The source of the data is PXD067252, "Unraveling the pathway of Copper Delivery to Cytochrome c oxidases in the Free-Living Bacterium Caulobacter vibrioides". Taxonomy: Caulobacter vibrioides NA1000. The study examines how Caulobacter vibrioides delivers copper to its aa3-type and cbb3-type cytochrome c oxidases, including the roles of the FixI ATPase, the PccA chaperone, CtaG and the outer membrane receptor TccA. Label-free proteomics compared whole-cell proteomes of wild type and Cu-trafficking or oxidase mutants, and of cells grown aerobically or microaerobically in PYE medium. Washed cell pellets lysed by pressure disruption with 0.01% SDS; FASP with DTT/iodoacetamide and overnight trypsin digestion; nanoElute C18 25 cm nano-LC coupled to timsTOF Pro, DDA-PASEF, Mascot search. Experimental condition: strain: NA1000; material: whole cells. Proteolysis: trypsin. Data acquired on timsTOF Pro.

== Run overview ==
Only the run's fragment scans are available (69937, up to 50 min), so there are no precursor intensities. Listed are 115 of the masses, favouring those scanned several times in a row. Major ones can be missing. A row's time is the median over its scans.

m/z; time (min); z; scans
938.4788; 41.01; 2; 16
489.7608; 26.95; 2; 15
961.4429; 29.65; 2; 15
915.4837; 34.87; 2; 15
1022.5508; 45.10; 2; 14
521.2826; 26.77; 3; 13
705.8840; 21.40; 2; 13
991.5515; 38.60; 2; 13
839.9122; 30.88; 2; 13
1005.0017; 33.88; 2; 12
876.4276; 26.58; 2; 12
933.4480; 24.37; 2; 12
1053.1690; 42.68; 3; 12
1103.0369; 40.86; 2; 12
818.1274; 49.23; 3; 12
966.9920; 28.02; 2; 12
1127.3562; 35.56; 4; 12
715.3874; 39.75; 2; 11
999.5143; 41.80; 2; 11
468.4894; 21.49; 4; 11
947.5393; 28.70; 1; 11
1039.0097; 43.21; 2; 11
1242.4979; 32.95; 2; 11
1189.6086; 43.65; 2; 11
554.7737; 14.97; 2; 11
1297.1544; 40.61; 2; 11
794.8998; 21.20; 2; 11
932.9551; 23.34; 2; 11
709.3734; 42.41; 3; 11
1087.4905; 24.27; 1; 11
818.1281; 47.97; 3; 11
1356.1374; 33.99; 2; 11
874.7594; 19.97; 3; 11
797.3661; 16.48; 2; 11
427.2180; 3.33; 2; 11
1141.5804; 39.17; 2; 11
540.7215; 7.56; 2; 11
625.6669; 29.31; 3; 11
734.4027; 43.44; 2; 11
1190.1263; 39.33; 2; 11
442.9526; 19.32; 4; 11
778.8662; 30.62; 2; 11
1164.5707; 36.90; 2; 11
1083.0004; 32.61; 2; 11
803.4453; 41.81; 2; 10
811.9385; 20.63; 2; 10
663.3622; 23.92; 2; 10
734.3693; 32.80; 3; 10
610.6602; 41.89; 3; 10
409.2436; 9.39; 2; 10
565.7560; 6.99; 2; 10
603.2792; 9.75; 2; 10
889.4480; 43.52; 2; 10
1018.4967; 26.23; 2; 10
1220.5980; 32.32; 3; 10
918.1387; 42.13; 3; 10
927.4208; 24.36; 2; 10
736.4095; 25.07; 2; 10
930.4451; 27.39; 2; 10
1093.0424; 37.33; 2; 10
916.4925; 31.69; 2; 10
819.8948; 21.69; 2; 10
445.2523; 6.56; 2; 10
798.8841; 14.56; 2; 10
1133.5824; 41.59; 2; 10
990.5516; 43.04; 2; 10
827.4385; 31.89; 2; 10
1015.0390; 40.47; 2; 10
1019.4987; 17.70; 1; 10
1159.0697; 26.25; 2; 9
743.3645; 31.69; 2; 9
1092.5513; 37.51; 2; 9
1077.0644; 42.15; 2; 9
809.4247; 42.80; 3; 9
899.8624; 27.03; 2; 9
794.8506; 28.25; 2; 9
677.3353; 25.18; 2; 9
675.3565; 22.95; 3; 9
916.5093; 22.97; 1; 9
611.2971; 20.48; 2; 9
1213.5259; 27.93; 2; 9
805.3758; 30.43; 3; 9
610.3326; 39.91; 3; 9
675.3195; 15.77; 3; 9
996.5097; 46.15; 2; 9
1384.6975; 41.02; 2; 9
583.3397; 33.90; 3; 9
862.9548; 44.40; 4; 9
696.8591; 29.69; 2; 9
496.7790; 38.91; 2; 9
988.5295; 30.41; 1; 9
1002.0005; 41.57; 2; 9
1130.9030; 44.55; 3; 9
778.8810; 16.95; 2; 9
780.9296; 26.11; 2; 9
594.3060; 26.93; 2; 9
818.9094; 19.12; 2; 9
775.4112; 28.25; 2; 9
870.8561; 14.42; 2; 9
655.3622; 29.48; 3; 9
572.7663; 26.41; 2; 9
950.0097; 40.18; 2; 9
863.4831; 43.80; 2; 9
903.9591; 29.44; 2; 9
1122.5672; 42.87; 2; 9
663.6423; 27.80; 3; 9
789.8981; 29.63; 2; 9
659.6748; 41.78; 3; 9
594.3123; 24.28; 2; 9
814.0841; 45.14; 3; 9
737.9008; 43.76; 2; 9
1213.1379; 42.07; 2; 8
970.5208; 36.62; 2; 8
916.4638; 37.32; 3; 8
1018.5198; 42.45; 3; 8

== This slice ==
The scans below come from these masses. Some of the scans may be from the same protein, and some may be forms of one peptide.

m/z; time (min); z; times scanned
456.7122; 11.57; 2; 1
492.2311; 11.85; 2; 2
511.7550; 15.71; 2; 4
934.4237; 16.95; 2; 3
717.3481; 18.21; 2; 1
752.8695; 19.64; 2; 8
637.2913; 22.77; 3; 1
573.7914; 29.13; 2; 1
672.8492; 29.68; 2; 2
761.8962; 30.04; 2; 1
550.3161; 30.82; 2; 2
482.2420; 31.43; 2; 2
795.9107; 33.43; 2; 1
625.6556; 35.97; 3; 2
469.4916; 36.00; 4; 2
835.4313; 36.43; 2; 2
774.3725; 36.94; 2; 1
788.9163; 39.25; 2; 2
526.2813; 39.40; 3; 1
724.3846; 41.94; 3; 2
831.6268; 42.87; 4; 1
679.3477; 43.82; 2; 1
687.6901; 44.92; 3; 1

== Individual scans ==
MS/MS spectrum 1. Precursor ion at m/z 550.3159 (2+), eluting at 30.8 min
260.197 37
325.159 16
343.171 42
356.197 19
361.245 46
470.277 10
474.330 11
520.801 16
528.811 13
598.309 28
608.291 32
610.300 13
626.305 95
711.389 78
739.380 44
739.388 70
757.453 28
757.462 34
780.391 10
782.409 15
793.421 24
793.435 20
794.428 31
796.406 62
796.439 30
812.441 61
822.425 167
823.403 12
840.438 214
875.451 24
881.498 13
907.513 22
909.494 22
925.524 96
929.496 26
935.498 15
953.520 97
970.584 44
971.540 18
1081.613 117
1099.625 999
Peak assignments: 1099.63 p, 840.44 b7, 822.43 b7-H2O, 953.52 b8, 925.52 a8, 626.31 b5, 711.39 a6, 739.39 b6, 812.44 a7, 361.25 y3, 970.58 y8, 343.17 b3, 260.20 y2, 757.46 y6, 608.29 b5-H2O, 598.31 a5, 325.16 b3-H2O, 823.40 b7-NH3, 474.33 y4
Proposed peptide: EGRPWLTIK 99%
From: Riboflavin biosynthesis protein RibD (CCNA_00929, A0A0H3C5Y7)

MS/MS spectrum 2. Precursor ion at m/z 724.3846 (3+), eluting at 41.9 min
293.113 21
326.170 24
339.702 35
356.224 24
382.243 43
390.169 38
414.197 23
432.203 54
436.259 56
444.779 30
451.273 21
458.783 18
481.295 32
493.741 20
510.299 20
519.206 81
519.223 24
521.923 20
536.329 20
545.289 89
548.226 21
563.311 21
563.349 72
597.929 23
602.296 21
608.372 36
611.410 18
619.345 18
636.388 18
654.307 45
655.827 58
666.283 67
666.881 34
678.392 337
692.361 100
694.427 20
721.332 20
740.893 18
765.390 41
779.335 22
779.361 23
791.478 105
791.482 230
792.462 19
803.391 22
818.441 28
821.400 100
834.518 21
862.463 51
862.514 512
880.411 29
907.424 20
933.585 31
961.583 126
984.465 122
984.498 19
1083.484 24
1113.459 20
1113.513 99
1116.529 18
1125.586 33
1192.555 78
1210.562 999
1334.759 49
Peak assignments: -
Proposed peptide: no reliable match

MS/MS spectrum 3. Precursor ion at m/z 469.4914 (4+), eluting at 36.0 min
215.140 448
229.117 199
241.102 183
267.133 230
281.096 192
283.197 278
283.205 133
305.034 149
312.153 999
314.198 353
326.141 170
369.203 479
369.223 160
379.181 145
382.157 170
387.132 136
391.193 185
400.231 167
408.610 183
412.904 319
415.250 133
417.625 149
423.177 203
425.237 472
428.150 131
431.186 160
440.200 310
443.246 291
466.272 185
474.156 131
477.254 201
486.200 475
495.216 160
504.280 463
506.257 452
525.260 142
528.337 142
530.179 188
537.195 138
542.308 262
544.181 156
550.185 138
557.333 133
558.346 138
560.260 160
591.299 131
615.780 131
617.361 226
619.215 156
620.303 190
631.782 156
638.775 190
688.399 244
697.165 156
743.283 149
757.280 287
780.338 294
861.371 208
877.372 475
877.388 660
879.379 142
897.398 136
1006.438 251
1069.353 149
Peak assignments: 312.15 b3-H2O, 877.39 y7, 369.20 y3, 425.24 b4-H2O, 506.26 y4, 780.34 y6, 443.25 b4, 1006.44 y8, 229.12 b2, 620.30 y5, 382.16 y6-NH3++, 560.26 y9++, 387.13 int. EPC[+57.0215]
Proposed peptide: IDTLLVTLEPC[+57.0215]NHHGR 99%
From: Riboflavin biosynthesis protein RibD (CCNA_00929, A0A0H3C5Y7)

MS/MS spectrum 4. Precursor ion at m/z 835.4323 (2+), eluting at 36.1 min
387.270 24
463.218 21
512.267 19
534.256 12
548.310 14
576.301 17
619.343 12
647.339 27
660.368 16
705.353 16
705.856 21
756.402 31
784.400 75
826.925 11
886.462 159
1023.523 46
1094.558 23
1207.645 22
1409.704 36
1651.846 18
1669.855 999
Peak assignments: 1669.86 p, 886.46 y8, 784.40 b7, 1023.52 y9, 1409.70 y13, 756.40 a7, 647.34 b6, 387.27 y3, 1094.56 y10, 1207.65 y11, 705.86 y13++ iso1, 463.22 b4, 512.27 y9++, 576.30 b5, 705.35 y13++, 660.37 y6, 548.31 a5, 619.34 a6, 826.93 p-NH3++
Proposed peptide: FLSDLAHPEASDLVR 99%
From: Riboflavin biosynthesis protein RibD (CCNA_00929, A0A0H3C5Y7)

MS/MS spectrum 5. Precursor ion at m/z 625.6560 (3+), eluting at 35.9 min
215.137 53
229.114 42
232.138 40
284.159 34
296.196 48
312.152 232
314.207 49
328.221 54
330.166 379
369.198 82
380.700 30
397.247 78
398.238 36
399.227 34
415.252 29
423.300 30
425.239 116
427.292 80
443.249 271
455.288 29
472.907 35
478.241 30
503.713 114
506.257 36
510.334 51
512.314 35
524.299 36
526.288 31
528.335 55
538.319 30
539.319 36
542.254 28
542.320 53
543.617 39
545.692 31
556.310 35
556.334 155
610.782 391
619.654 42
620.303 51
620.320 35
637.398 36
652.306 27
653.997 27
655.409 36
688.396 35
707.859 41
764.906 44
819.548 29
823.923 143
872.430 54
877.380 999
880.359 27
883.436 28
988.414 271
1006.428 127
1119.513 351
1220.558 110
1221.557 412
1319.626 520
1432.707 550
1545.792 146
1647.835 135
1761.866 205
The same neutral mass as scan 3, at another charge and at about the same time. The peaks in common include that scan's b2, b4, y3, y4, y5, y7 and y8.
Peak assignments: 877.38 y7, 1432.71 y12, 1319.63 y11, 610.78 y10++, 330.17 b3, 1119.51 y9, 443.25 b4, 988.41 y8-H2O, 312.15 b3-H2O, 1761.87 y15, 556.33 b5, 1545.79 y13, 823.92 y14++, 1006.43 y8, 425.24 b4-H2O, 503.71 y8++, 1220.56 y10, 369.20 y3, 427.29 int. TLLV, 528.34 a5, 872.43 y15-H2O++, 328.22 int. TLL, 215.14 int. TL, 620.30 y5, 314.21 int. LVT, 296.20 int. LVT-H2O, 619.65 p-H2O+++, 229.11 b2, 707.86 y12-H2O++, 232.14 y2, 637.40 b6-H2O, 655.41 b6, 506.26 y4, 538.32 b5-H2O, 415.25 a4
Proposed peptide: IDTLLVTLEPC[+57.0215]NHHGR 99%
From: Riboflavin biosynthesis protein RibD (CCNA_00929, A0A0H3C5Y7)

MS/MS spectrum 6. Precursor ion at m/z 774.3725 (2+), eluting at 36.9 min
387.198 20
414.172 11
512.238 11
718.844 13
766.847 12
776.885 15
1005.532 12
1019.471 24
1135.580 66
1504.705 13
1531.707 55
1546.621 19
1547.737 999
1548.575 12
Peak assignments: 1547.74 p, 387.20 y3, 1005.53 y9, 414.17 b5
Proposed peptide: NGNAGEFTGLLSPDR 60%; else something else 40%
From: NagC-family transcriptional regulator (CCNA_01870, A0A0H3C8D7), if the peptide is right

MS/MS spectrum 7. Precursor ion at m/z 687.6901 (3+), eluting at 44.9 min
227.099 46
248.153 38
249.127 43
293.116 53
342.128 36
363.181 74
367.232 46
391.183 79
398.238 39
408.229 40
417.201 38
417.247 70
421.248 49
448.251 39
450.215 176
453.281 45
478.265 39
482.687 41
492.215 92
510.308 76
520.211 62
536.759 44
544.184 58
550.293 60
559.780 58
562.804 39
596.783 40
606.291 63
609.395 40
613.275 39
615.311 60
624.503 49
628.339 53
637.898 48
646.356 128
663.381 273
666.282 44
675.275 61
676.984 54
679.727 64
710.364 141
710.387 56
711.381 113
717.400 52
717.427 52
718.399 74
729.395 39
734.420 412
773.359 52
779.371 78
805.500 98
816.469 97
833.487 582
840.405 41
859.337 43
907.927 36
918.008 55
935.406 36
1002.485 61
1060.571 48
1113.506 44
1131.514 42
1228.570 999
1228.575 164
Peak assignments: 833.49 b9, 734.42 b8, 663.38 b7, 450.22 y4, 1228.58 y10, 710.36 y6, 646.36 b7-NH3, 816.47 b9-NH3, 363.18 y3, 1002.49 y8, 550.29 b6, 717.40 b8-NH3, 1113.51 y9-H2O, 1131.51 y9, 398.24 int. NLAV
Proposed peptide: GPAPLNLAVPEYEFLSDTK 99%
From: Ubiquinol-cytochrome c reductase iron-sulfur subunit (CCNA_00505, A0A0H3C5K1)

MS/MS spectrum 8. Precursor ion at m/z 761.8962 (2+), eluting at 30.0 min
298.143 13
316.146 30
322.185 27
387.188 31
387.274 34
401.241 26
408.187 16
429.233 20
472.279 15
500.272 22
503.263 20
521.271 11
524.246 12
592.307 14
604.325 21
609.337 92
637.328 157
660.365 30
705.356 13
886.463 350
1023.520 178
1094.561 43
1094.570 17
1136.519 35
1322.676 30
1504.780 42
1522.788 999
Against scan 4, the neutral mass is about 147.07 Da lighter. The peaks in common include that scan's y3, y6, y8, y9, y10 and y13++. Shifted by that mass: scan 4's b4 to 316.15 (b3 here), b5 to 429.23 (b4 here), b6 to 500.27 (b5 here), b7 to 637.33 (b6 here).
Peak assignments: 1522.79 p, 886.46 y8, 1023.52 y9, 637.33 b6, 609.34 a6, 1094.56 y10, 1136.52 b11, 387.27 y3, 387.19 int. SDLA, 316.15 b3, 1322.68 y12, 660.37 y6, 322.19 int. LAH, 401.24 a4, 500.27 b5, 604.33 y11++, 429.23 b4, 503.26 y9-H2O++, 472.28 a5, 298.14 b3-H2O, 705.36 y13++
Proposed peptide: LSDLAHPEASDLVR 99%
From: Riboflavin biosynthesis protein RibD (CCNA_00929, A0A0H3C5Y7)

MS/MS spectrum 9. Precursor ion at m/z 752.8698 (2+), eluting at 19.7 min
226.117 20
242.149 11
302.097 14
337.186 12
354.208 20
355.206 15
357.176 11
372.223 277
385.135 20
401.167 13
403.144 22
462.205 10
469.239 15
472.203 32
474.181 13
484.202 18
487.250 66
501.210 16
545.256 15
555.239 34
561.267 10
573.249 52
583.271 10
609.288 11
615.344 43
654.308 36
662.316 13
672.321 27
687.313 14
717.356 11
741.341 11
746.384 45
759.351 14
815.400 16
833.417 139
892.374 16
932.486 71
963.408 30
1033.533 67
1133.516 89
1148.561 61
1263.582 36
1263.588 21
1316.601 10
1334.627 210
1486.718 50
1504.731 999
Peak assignments: 1504.73 p, 372.22 y3, 1334.63 y12, 833.42 y7, 1133.52 b11, 932.49 y8, 1033.53 y9, 487.25 y4, 1148.56 y10, 573.25 b6, 746.38 y6, 615.34 y5, 654.31 b7-H2O, 555.24 b6-H2O, 472.20 b5, 672.32 b7, 403.14 int. ADDT, 1263.59 y11, 226.12 int. PQ, 815.40 y7-H2O, 469.24 y4-H2O, 545.26 a6, 759.35 b8, 302.10 int. ADD, 401.17 int. VADD, 242.15 b3, 741.34 b8-H2O, 717.36 y13++, 357.18 b4, 462.21 int. SMKD, 1316.60 y12-H2O
Proposed peptide: AVADDTVSMKDPQK 99%
From: Ubiquinol-cytochrome c reductase iron-sulfur subunit (CCNA_00505, A0A0H3C5K1)

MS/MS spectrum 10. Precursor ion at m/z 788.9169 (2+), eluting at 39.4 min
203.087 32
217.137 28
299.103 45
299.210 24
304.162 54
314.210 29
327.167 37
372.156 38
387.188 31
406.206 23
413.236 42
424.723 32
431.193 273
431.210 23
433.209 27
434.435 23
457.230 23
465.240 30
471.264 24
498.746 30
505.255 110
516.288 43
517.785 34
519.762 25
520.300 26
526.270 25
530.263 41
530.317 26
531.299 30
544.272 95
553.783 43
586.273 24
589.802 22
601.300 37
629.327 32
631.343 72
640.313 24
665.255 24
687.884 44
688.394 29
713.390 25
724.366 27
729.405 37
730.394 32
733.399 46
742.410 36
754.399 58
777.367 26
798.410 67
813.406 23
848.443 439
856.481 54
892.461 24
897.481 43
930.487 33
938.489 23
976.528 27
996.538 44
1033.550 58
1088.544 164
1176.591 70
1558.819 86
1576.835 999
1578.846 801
Peak assignments: 1576.84 p, 848.44 y7, 431.19 b4, 505.26 y4, 544.27 b5, 631.34 y11++, 1033.55 y9, 687.88 y12++, 601.30 b6, 729.41 b7, 203.09 b2, 424.72 y7++, 976.53 y8, 526.27 b5-H2O, 299.21 int. LGK, 431.21 y3-NH3
Proposed peptide: AMLDLGKPVFGIC[+57.0215]R 99%
From: Glutamine amidotransferase, class I (CCNA_03234, A0A0H3CCN4)

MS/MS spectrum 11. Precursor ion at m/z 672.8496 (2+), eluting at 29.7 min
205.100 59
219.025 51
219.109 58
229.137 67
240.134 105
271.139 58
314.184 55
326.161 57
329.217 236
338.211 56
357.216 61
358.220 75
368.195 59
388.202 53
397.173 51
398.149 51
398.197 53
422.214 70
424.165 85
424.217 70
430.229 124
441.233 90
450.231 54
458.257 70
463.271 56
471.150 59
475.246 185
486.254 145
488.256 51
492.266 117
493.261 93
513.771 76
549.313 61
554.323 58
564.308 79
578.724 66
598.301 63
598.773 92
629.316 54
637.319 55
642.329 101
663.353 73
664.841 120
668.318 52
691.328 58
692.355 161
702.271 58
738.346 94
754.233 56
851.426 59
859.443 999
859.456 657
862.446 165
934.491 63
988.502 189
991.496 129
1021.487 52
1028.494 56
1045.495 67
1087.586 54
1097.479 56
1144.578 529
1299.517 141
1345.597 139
Peak assignments: 859.44 y8, 1144.58 y11, 988.50 y9, 486.25 b5, 430.23 y8++, 492.27 y4, 240.13 b3-H2O, 598.30 int. PAQAVM, 934.49 b10-H2O, 357.22 b4, 368.20 int. PAQA
Proposed peptide: TVGVEPAQAVMSR 90%
From: Glutamine amidotransferase, class I (CCNA_03234, A0A0H3CCN4)

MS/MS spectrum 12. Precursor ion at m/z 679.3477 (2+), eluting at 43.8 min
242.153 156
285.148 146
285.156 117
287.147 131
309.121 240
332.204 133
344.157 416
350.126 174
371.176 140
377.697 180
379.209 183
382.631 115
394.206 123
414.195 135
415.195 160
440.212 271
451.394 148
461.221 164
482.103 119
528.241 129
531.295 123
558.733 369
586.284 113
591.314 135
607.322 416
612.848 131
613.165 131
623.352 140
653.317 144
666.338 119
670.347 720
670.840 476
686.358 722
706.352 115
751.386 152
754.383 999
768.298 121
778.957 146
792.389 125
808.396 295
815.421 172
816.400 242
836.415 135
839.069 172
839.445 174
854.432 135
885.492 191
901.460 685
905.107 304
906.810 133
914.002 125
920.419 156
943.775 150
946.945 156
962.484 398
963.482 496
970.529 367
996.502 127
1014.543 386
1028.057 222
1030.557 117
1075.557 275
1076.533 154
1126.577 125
Peak assignments: 754.38 y6, 670.35 p-H2O++, 901.46 y7, 670.84 p-NH3++, 344.16 b3, 607.32 y5, 1014.54 y8, 440.21 b4-NH3, 379.21 y3, 377.70 y6++, 751.39 b6
Proposed peptide: QSQIFFEVFGR 99%
From: Glutamine amidotransferase, class I (CCNA_03234, A0A0H3CCN4)

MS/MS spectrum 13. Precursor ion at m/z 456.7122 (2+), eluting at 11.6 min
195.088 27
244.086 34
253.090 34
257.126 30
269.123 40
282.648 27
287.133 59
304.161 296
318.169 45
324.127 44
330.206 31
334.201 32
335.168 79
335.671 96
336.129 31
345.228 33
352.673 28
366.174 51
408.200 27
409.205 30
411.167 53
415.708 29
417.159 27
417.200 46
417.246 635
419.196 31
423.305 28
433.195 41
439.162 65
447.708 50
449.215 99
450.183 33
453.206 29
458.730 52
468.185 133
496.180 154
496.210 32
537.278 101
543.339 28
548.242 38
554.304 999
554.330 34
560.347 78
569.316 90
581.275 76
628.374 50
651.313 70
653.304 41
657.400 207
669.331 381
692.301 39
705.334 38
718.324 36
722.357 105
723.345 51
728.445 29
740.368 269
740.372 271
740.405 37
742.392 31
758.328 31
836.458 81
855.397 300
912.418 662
Peak assignments: 554.30 y4, 912.42 p, 417.25 y3, 669.33 y5, 855.40 y7, 304.16 y2, 740.37 y6, 496.18 b5, 468.19 a5, 722.36 y6-H2O, 537.28 y4-NH3, 335.17 y5++, 651.31 y5-H2O, 287.13 y2-NH3, 723.35 y6-NH3, 447.71 p-H2O++, 419.20 y7-H2O++
Proposed peptide: GDADHIER 99%
From: Riboflavin biosynthesis protein RibD (CCNA_00929, A0A0H3C5Y7)

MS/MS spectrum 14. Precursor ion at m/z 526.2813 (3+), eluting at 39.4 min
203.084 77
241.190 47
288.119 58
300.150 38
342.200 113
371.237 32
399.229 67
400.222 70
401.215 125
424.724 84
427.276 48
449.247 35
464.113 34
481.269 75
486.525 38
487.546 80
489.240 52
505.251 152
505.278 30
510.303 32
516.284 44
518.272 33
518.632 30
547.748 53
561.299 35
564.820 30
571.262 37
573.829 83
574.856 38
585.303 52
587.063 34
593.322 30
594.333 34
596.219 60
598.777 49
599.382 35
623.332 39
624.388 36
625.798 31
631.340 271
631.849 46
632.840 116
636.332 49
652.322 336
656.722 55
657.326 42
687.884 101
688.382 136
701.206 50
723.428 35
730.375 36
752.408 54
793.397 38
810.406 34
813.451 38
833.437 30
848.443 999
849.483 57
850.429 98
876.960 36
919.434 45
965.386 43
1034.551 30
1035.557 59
The same neutral mass as scan 10, in a different charge state and at about the same time. Shared peaks include that scan's b2, y4, y7, y7++, y11++ and y12++.
Peak assignments: 848.44 y7, 652.32 y5, 631.34 y11++, 505.25 y4, 688.38 y12++ iso1, 401.22 int. PVFG, 342.20 int. LDL, 687.88 y12++, 424.72 y7++, 573.83 y10++, 203.08 b2
Proposed peptide: AMLDLGKPVFGIC[+57.0215]R 90%
From: Glutamine amidotransferase, class I (CCNA_03234, A0A0H3CCN4)

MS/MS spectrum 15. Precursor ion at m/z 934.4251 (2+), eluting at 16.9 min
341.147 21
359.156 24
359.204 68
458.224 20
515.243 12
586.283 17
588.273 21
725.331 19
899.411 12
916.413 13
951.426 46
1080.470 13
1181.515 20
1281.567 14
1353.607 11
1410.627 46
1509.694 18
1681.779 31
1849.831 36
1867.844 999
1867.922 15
Peak assignments: 1867.84 p, 359.20 y3, 951.43 y9, 1410.63 y14, 1681.78 y17, 359.16 b4, 588.27 y6, 341.15 b4-H2O, 1181.52 y11, 458.22 b5, 725.33 y7, 1509.69 y15, 586.28 b7, 1080.47 y10, 515.24 b6, 899.41 b10-H2O, 1353.61 y13
Proposed peptide: ADTAVGATTEPEHGGDPSR 99%
From: Ubiquinol-cytochrome c reductase iron-sulfur subunit (CCNA_00505, A0A0H3C5K1)

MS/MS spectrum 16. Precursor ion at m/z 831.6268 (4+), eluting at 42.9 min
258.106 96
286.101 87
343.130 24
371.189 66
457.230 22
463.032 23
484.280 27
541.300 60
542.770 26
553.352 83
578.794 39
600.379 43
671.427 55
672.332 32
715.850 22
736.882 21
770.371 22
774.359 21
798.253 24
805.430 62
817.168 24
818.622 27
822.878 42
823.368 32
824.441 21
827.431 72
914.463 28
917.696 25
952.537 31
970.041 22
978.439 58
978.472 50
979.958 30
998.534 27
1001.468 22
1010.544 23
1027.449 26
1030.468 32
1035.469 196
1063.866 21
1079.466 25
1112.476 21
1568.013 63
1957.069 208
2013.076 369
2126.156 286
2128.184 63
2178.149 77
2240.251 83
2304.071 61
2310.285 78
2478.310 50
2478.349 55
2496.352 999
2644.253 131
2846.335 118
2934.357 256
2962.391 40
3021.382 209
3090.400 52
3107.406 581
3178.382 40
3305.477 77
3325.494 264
Peak assignments: 3107.41 y28, 2644.25 y23, 2846.34 y25, 286.10 b3-H2O, 553.35 y5, 805.43 y7, 978.44 y26+++, 3090.40 y28-NH3, 457.23 int. DLID, 715.85 y12++
Proposed peptide: DTSSSSDLIDHHAPEDVSFEAMFDHVHAVK 60%; else something else 40%
From: Glutamine amidotransferase, class I (CCNA_03234, A0A0H3CCN4), if the peptide is right

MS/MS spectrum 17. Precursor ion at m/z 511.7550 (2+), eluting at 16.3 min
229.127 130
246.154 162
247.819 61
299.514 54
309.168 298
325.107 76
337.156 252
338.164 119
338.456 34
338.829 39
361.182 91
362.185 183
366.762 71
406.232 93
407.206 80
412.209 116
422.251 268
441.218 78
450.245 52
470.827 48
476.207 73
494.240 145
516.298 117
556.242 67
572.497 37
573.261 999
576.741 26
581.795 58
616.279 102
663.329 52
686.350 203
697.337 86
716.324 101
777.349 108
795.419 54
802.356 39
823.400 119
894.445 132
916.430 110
Peak assignments: 573.26 y5, 309.17 a4, 422.25 a5, 337.16 b4, 686.35 y6, 246.15 y2, 894.45 y8, 229.13 y2-NH3, 823.40 y7, 412.21 y7++, 777.35 b8, 361.18 y3, 476.21 y4, 556.24 y5-NH3, 450.25 b5
Proposed peptide: AGAHLPDDAR 99%
From: Acetyltransferase (CCNA_01053, A0A0H3C773)

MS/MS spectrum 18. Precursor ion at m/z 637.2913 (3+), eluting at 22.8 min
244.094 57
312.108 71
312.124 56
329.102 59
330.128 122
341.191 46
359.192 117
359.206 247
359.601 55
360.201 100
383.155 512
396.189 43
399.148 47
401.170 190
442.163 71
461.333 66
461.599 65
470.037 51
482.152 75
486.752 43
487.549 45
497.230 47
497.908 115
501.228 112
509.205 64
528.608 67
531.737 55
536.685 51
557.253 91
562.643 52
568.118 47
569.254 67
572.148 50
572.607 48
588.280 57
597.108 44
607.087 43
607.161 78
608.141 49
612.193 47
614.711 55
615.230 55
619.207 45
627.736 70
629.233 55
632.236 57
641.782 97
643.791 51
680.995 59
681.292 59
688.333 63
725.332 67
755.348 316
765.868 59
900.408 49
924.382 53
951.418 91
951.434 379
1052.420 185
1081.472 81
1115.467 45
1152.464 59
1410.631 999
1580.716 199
Relative to scan 15, this peptide measures about 42.02 Da heavier. Recurring here: that scan's y3, y6, y7, y9 and y14. Moved by the same mass: that scan's b4 to 401.17, b6 to 557.25.
Peak assignments: 1410.63 y14, 383.16 b4-H2O, 951.43 y9, 755.35 y15++, 359.21 y3, 1580.72 y16, 401.17 b4, 330.13 b3, 641.78 y12++, 557.25 b6, 725.33 y7, 681.29 b14-H2O++, 588.28 y6, 312.12 b3-H2O, 531.74 y10-H2O++, 341.19 y3-H2O
Proposed peptide: [+42.0106]-ADTAVGATTEPEHGGDPSR 99%
From: Ubiquinol-cytochrome c reductase iron-sulfur subunit (CCNA_00505, A0A0H3C5K1)

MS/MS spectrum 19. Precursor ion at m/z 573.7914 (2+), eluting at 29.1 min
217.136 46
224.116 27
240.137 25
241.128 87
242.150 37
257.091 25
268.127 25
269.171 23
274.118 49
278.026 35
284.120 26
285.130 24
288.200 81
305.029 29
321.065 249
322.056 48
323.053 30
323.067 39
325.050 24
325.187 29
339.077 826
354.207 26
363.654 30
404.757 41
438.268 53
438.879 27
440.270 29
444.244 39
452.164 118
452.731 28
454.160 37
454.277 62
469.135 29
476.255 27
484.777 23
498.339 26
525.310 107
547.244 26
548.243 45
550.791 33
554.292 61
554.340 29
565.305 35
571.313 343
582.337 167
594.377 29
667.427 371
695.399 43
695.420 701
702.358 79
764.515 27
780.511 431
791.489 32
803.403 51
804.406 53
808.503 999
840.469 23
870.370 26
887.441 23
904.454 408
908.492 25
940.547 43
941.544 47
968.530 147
Peak assignments: 808.50 b8, 339.08 y2, 695.42 b7, 780.51 a8, 667.43 a7, 582.34 b6, 968.53 b9, 452.16 y3, 525.31 b5, 241.13 b2-NH3, 454.28 b4, 438.27 int. PVAGI, 941.54 a9 iso1, 940.55 a9, 404.76 b8++, 242.15 int. AGI, 565.31 b6-NH3, 791.49 b8-NH3, 325.19 int. PVAG, 554.34 a6, 476.26 b9-NH3++, 484.78 b9++
Proposed peptide: TRPVAGIIC[+57.0215]C[+57.0215] 99%
From: Glutamine amidotransferase, class I (CCNA_03234, A0A0H3CCN4)

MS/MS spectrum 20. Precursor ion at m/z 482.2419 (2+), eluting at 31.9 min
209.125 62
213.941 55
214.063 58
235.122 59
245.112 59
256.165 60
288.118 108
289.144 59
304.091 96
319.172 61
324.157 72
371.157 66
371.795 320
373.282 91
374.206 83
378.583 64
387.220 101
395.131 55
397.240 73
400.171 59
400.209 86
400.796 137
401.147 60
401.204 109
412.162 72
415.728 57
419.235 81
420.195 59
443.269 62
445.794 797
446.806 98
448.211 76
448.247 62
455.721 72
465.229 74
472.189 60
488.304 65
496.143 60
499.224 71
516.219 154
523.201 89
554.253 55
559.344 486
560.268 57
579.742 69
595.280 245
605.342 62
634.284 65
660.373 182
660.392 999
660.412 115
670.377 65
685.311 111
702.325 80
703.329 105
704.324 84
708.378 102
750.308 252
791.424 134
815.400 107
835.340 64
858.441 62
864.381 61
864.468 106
Peak assignments: 660.39 y6, 559.34 y5, 791.42 y7, 401.20 int. TADL, 288.12 int. TAD, 387.22 y7-H2O++, 304.09 b3, 373.28 y3, 488.30 y4, 415.73 y8-H2O++
Proposed peptide: DGMTADLIK 99%
From: Glutamine amidotransferase, class I (CCNA_03234, A0A0H3CCN4)

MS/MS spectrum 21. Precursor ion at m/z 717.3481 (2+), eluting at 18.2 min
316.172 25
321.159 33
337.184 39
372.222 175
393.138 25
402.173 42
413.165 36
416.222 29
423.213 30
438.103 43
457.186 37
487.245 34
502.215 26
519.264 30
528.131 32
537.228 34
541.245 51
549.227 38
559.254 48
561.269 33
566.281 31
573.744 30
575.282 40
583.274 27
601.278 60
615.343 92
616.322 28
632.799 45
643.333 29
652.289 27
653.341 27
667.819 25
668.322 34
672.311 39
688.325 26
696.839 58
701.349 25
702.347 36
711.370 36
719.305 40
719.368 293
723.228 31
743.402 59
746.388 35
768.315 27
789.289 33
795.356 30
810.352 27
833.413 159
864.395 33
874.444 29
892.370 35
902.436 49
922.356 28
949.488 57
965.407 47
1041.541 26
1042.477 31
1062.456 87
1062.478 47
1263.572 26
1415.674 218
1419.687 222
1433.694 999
Compared with scan 9, the neutral mass is about 71.04 Da lighter. The peaks in common include scan 9's y3, y4, y5, y6, y7 and y11. Shifted by that mass: scan 9's b6 to 502.22 (b5 here), b7 to 601.28 (b6 here), b11 to 1062.48 (b10 here).
Peak assignments: 1433.69 p, 372.22 y3, 833.41 y7, 615.34 y5, 601.28 b6, 1062.48 b10, 746.39 y6, 487.25 y4, 668.32 y12++ iso1, 566.28 y10-NH3++, 583.27 b6-H2O, 502.22 b5, 1263.57 y11, 688.33 b7, 667.82 y12++
Proposed peptide: VADDTVSMKDPQK 99%
From: Ubiquinol-cytochrome c reductase iron-sulfur subunit (CCNA_00505, A0A0H3C5K1)

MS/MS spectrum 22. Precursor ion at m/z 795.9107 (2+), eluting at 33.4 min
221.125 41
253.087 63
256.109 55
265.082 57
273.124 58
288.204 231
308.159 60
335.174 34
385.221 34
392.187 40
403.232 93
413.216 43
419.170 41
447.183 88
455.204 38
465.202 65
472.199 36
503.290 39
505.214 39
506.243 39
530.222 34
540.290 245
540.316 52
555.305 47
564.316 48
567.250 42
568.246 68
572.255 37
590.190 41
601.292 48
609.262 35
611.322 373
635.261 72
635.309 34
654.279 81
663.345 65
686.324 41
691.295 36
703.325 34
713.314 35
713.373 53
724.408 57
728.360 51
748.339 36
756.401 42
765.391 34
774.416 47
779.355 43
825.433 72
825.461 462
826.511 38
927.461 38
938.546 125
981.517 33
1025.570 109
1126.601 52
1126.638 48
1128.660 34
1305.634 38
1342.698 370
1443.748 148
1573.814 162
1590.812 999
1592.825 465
Peak assignments: 1590.81 p, 825.46 y7, 611.32 y5, 1342.70 y12, 540.29 y4, 288.20 y2, 1443.75 y13, 938.55 y8, 1025.57 y9, 403.23 y3, 447.18 b4-H2O, 635.26 b6-H2O, 663.35 y12-NH3++, 465.20 b4, 308.16 a3, 724.41 y6, 713.37 y13-H2O++, 1126.64 y10, 555.31 y10-NH3++, 385.22 y3-H2O
Proposed peptide: FTSETSLTLAHDLR 99%
From: Riboflavin biosynthesis protein RibD (CCNA_00929, A0A0H3C5Y7)

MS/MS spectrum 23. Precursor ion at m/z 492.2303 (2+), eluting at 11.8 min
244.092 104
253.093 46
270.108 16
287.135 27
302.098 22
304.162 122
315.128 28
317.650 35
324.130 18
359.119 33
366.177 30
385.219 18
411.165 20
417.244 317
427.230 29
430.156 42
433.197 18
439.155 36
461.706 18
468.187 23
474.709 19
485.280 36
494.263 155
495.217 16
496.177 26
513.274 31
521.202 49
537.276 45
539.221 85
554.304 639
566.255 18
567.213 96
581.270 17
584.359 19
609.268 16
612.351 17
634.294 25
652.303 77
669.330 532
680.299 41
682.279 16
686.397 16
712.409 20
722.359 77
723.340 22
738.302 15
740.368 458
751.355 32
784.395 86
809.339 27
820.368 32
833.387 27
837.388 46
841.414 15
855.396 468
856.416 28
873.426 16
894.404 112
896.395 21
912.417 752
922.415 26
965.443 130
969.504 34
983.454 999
Compared with scan 13, this peptide measures about 71.04 Da heavier. The peaks in common include scan 13's y2, y3, y4, y5, y6 and y7. Shifted by that mass: that scan's b5 to 567.21 (b6 here).
Peak assignments: 983.45 p, 912.42 y8, 554.30 y4, 669.33 y5, 855.40 y7, 740.37 y6, 417.24 y3, 304.16 y2, 894.40 y8-H2O, 244.09 b3, 567.21 b6, 539.22 a6, 722.36 y6-H2O, 652.30 y5-NH3, 837.39 y7-H2O, 253.09 int. DH, 537.28 y4-NH3, 430.16 b5, 680.30 b7, 439.16 int. DADH, 359.12 int. GDAD, 366.18 int. DHI, 315.13 b4, 809.34 b8, 287.14 y2-NH3, 302.10 int. DAD, 723.34 y6-NH3, 324.13 int. ADH, 495.22 int. DHIE
Proposed peptide: AGDADHIER 99%
From: Riboflavin biosynthesis protein RibD (CCNA_00929, A0A0H3C5Y7)

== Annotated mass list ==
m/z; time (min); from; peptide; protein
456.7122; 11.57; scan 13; GDADHIER; Riboflavin biosynthesis protein RibD (A0A0H3C5Y7)
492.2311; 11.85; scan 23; AGDADHIER; Riboflavin biosynthesis protein RibD (A0A0H3C5Y7)
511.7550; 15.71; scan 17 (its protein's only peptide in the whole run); AGAHLPDDAR; Acetyltransferase (A0A0H3C773) (rests on one peptide)
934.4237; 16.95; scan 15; ADTAVGATTEPEHGGDPSR; Ubiquinol-cytochrome c reductase iron-sulfur subunit (A0A0H3C5K1)
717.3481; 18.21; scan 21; VADDTVSMKDPQK; Ubiquinol-cytochrome c reductase iron-sulfur subunit (A0A0H3C5K1)
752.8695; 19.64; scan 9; AVADDTVSMKDPQK; Ubiquinol-cytochrome c reductase iron-sulfur subunit (A0A0H3C5K1)
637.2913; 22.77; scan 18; [+42.0106]-ADTAVGATTEPEHGGDPSR; Ubiquinol-cytochrome c reductase iron-sulfur subunit (A0A0H3C5K1)
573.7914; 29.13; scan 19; TRPVAGIIC[+57.0215]C[+57.0215]; Glutamine amidotransferase, class I (A0A0H3CCN4)
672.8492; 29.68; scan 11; TVGVEPAQAVMSR; Glutamine amidotransferase, class I (A0A0H3CCN4)
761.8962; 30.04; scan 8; LSDLAHPEASDLVR; Riboflavin biosynthesis protein RibD (A0A0H3C5Y7)
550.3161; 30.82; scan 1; EGRPWLTIK; Riboflavin biosynthesis protein RibD (A0A0H3C5Y7)
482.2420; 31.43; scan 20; DGMTADLIK; Glutamine amidotransferase, class I (A0A0H3CCN4)
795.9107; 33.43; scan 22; FTSETSLTLAHDLR; Riboflavin biosynthesis protein RibD (A0A0H3C5Y7)
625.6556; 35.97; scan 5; IDTLLVTLEPC[+57.0215]NHHGR; Riboflavin biosynthesis protein RibD (A0A0H3C5Y7)
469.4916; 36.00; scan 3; IDTLLVTLEPC[+57.0215]NHHGR; Riboflavin biosynthesis protein RibD (A0A0H3C5Y7)
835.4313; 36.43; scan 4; FLSDLAHPEASDLVR; Riboflavin biosynthesis protein RibD (A0A0H3C5Y7)
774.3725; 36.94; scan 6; NGNAGEFTGLLSPDR (uncertain); NagC-family transcriptional regulator (A0A0H3C8D7), if the peptide is right
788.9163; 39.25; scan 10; AMLDLGKPVFGIC[+57.0215]R; Glutamine amidotransferase, class I (A0A0H3CCN4)
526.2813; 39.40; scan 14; AMLDLGKPVFGIC[+57.0215]R; Glutamine amidotransferase, class I (A0A0H3CCN4)
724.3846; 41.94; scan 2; unlabelled; -
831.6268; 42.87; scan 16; DTSSSSDLIDHHAPEDVSFEAMFDHVHAVK (uncertain); Glutamine amidotransferase, class I (A0A0H3CCN4), if the peptide is right
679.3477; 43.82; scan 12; QSQIFFEVFGR; Glutamine amidotransferase, class I (A0A0H3CCN4)
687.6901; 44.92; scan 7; GPAPLNLAVPEYEFLSDTK; Ubiquinol-cytochrome c reductase iron-sulfur subunit (A0A0H3C5K1)

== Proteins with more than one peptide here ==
- Scans 1, 3, 4, 5, 8, 13, 22 and 23: 7 peptides of Riboflavin biosynthesis protein RibD (CCNA_00929, A0A0H3C5Y7). These scans cover residues 78-93, 137-151, 166-174, 192-205 and 315-323 of its 331 residues.
- Scans 7, 9, 15, 18 and 21: 4 peptides of Ubiquinol-cytochrome c reductase iron-sulfur subunit (CCNA_00505, A0A0H3C5K1). These scans cover residues 2-20, 94-107 and 161-179 of its 183 residues.
- Scans 10, 11, 12, 14, 19 and 20: 5 peptides of Glutamine amidotransferase, class I (CCNA_03234, A0A0H3CCN4). These scans cover residues 2-11, 14-26, 91-113 and 230-240 of its 249 residues. Scan 16 may belong here too.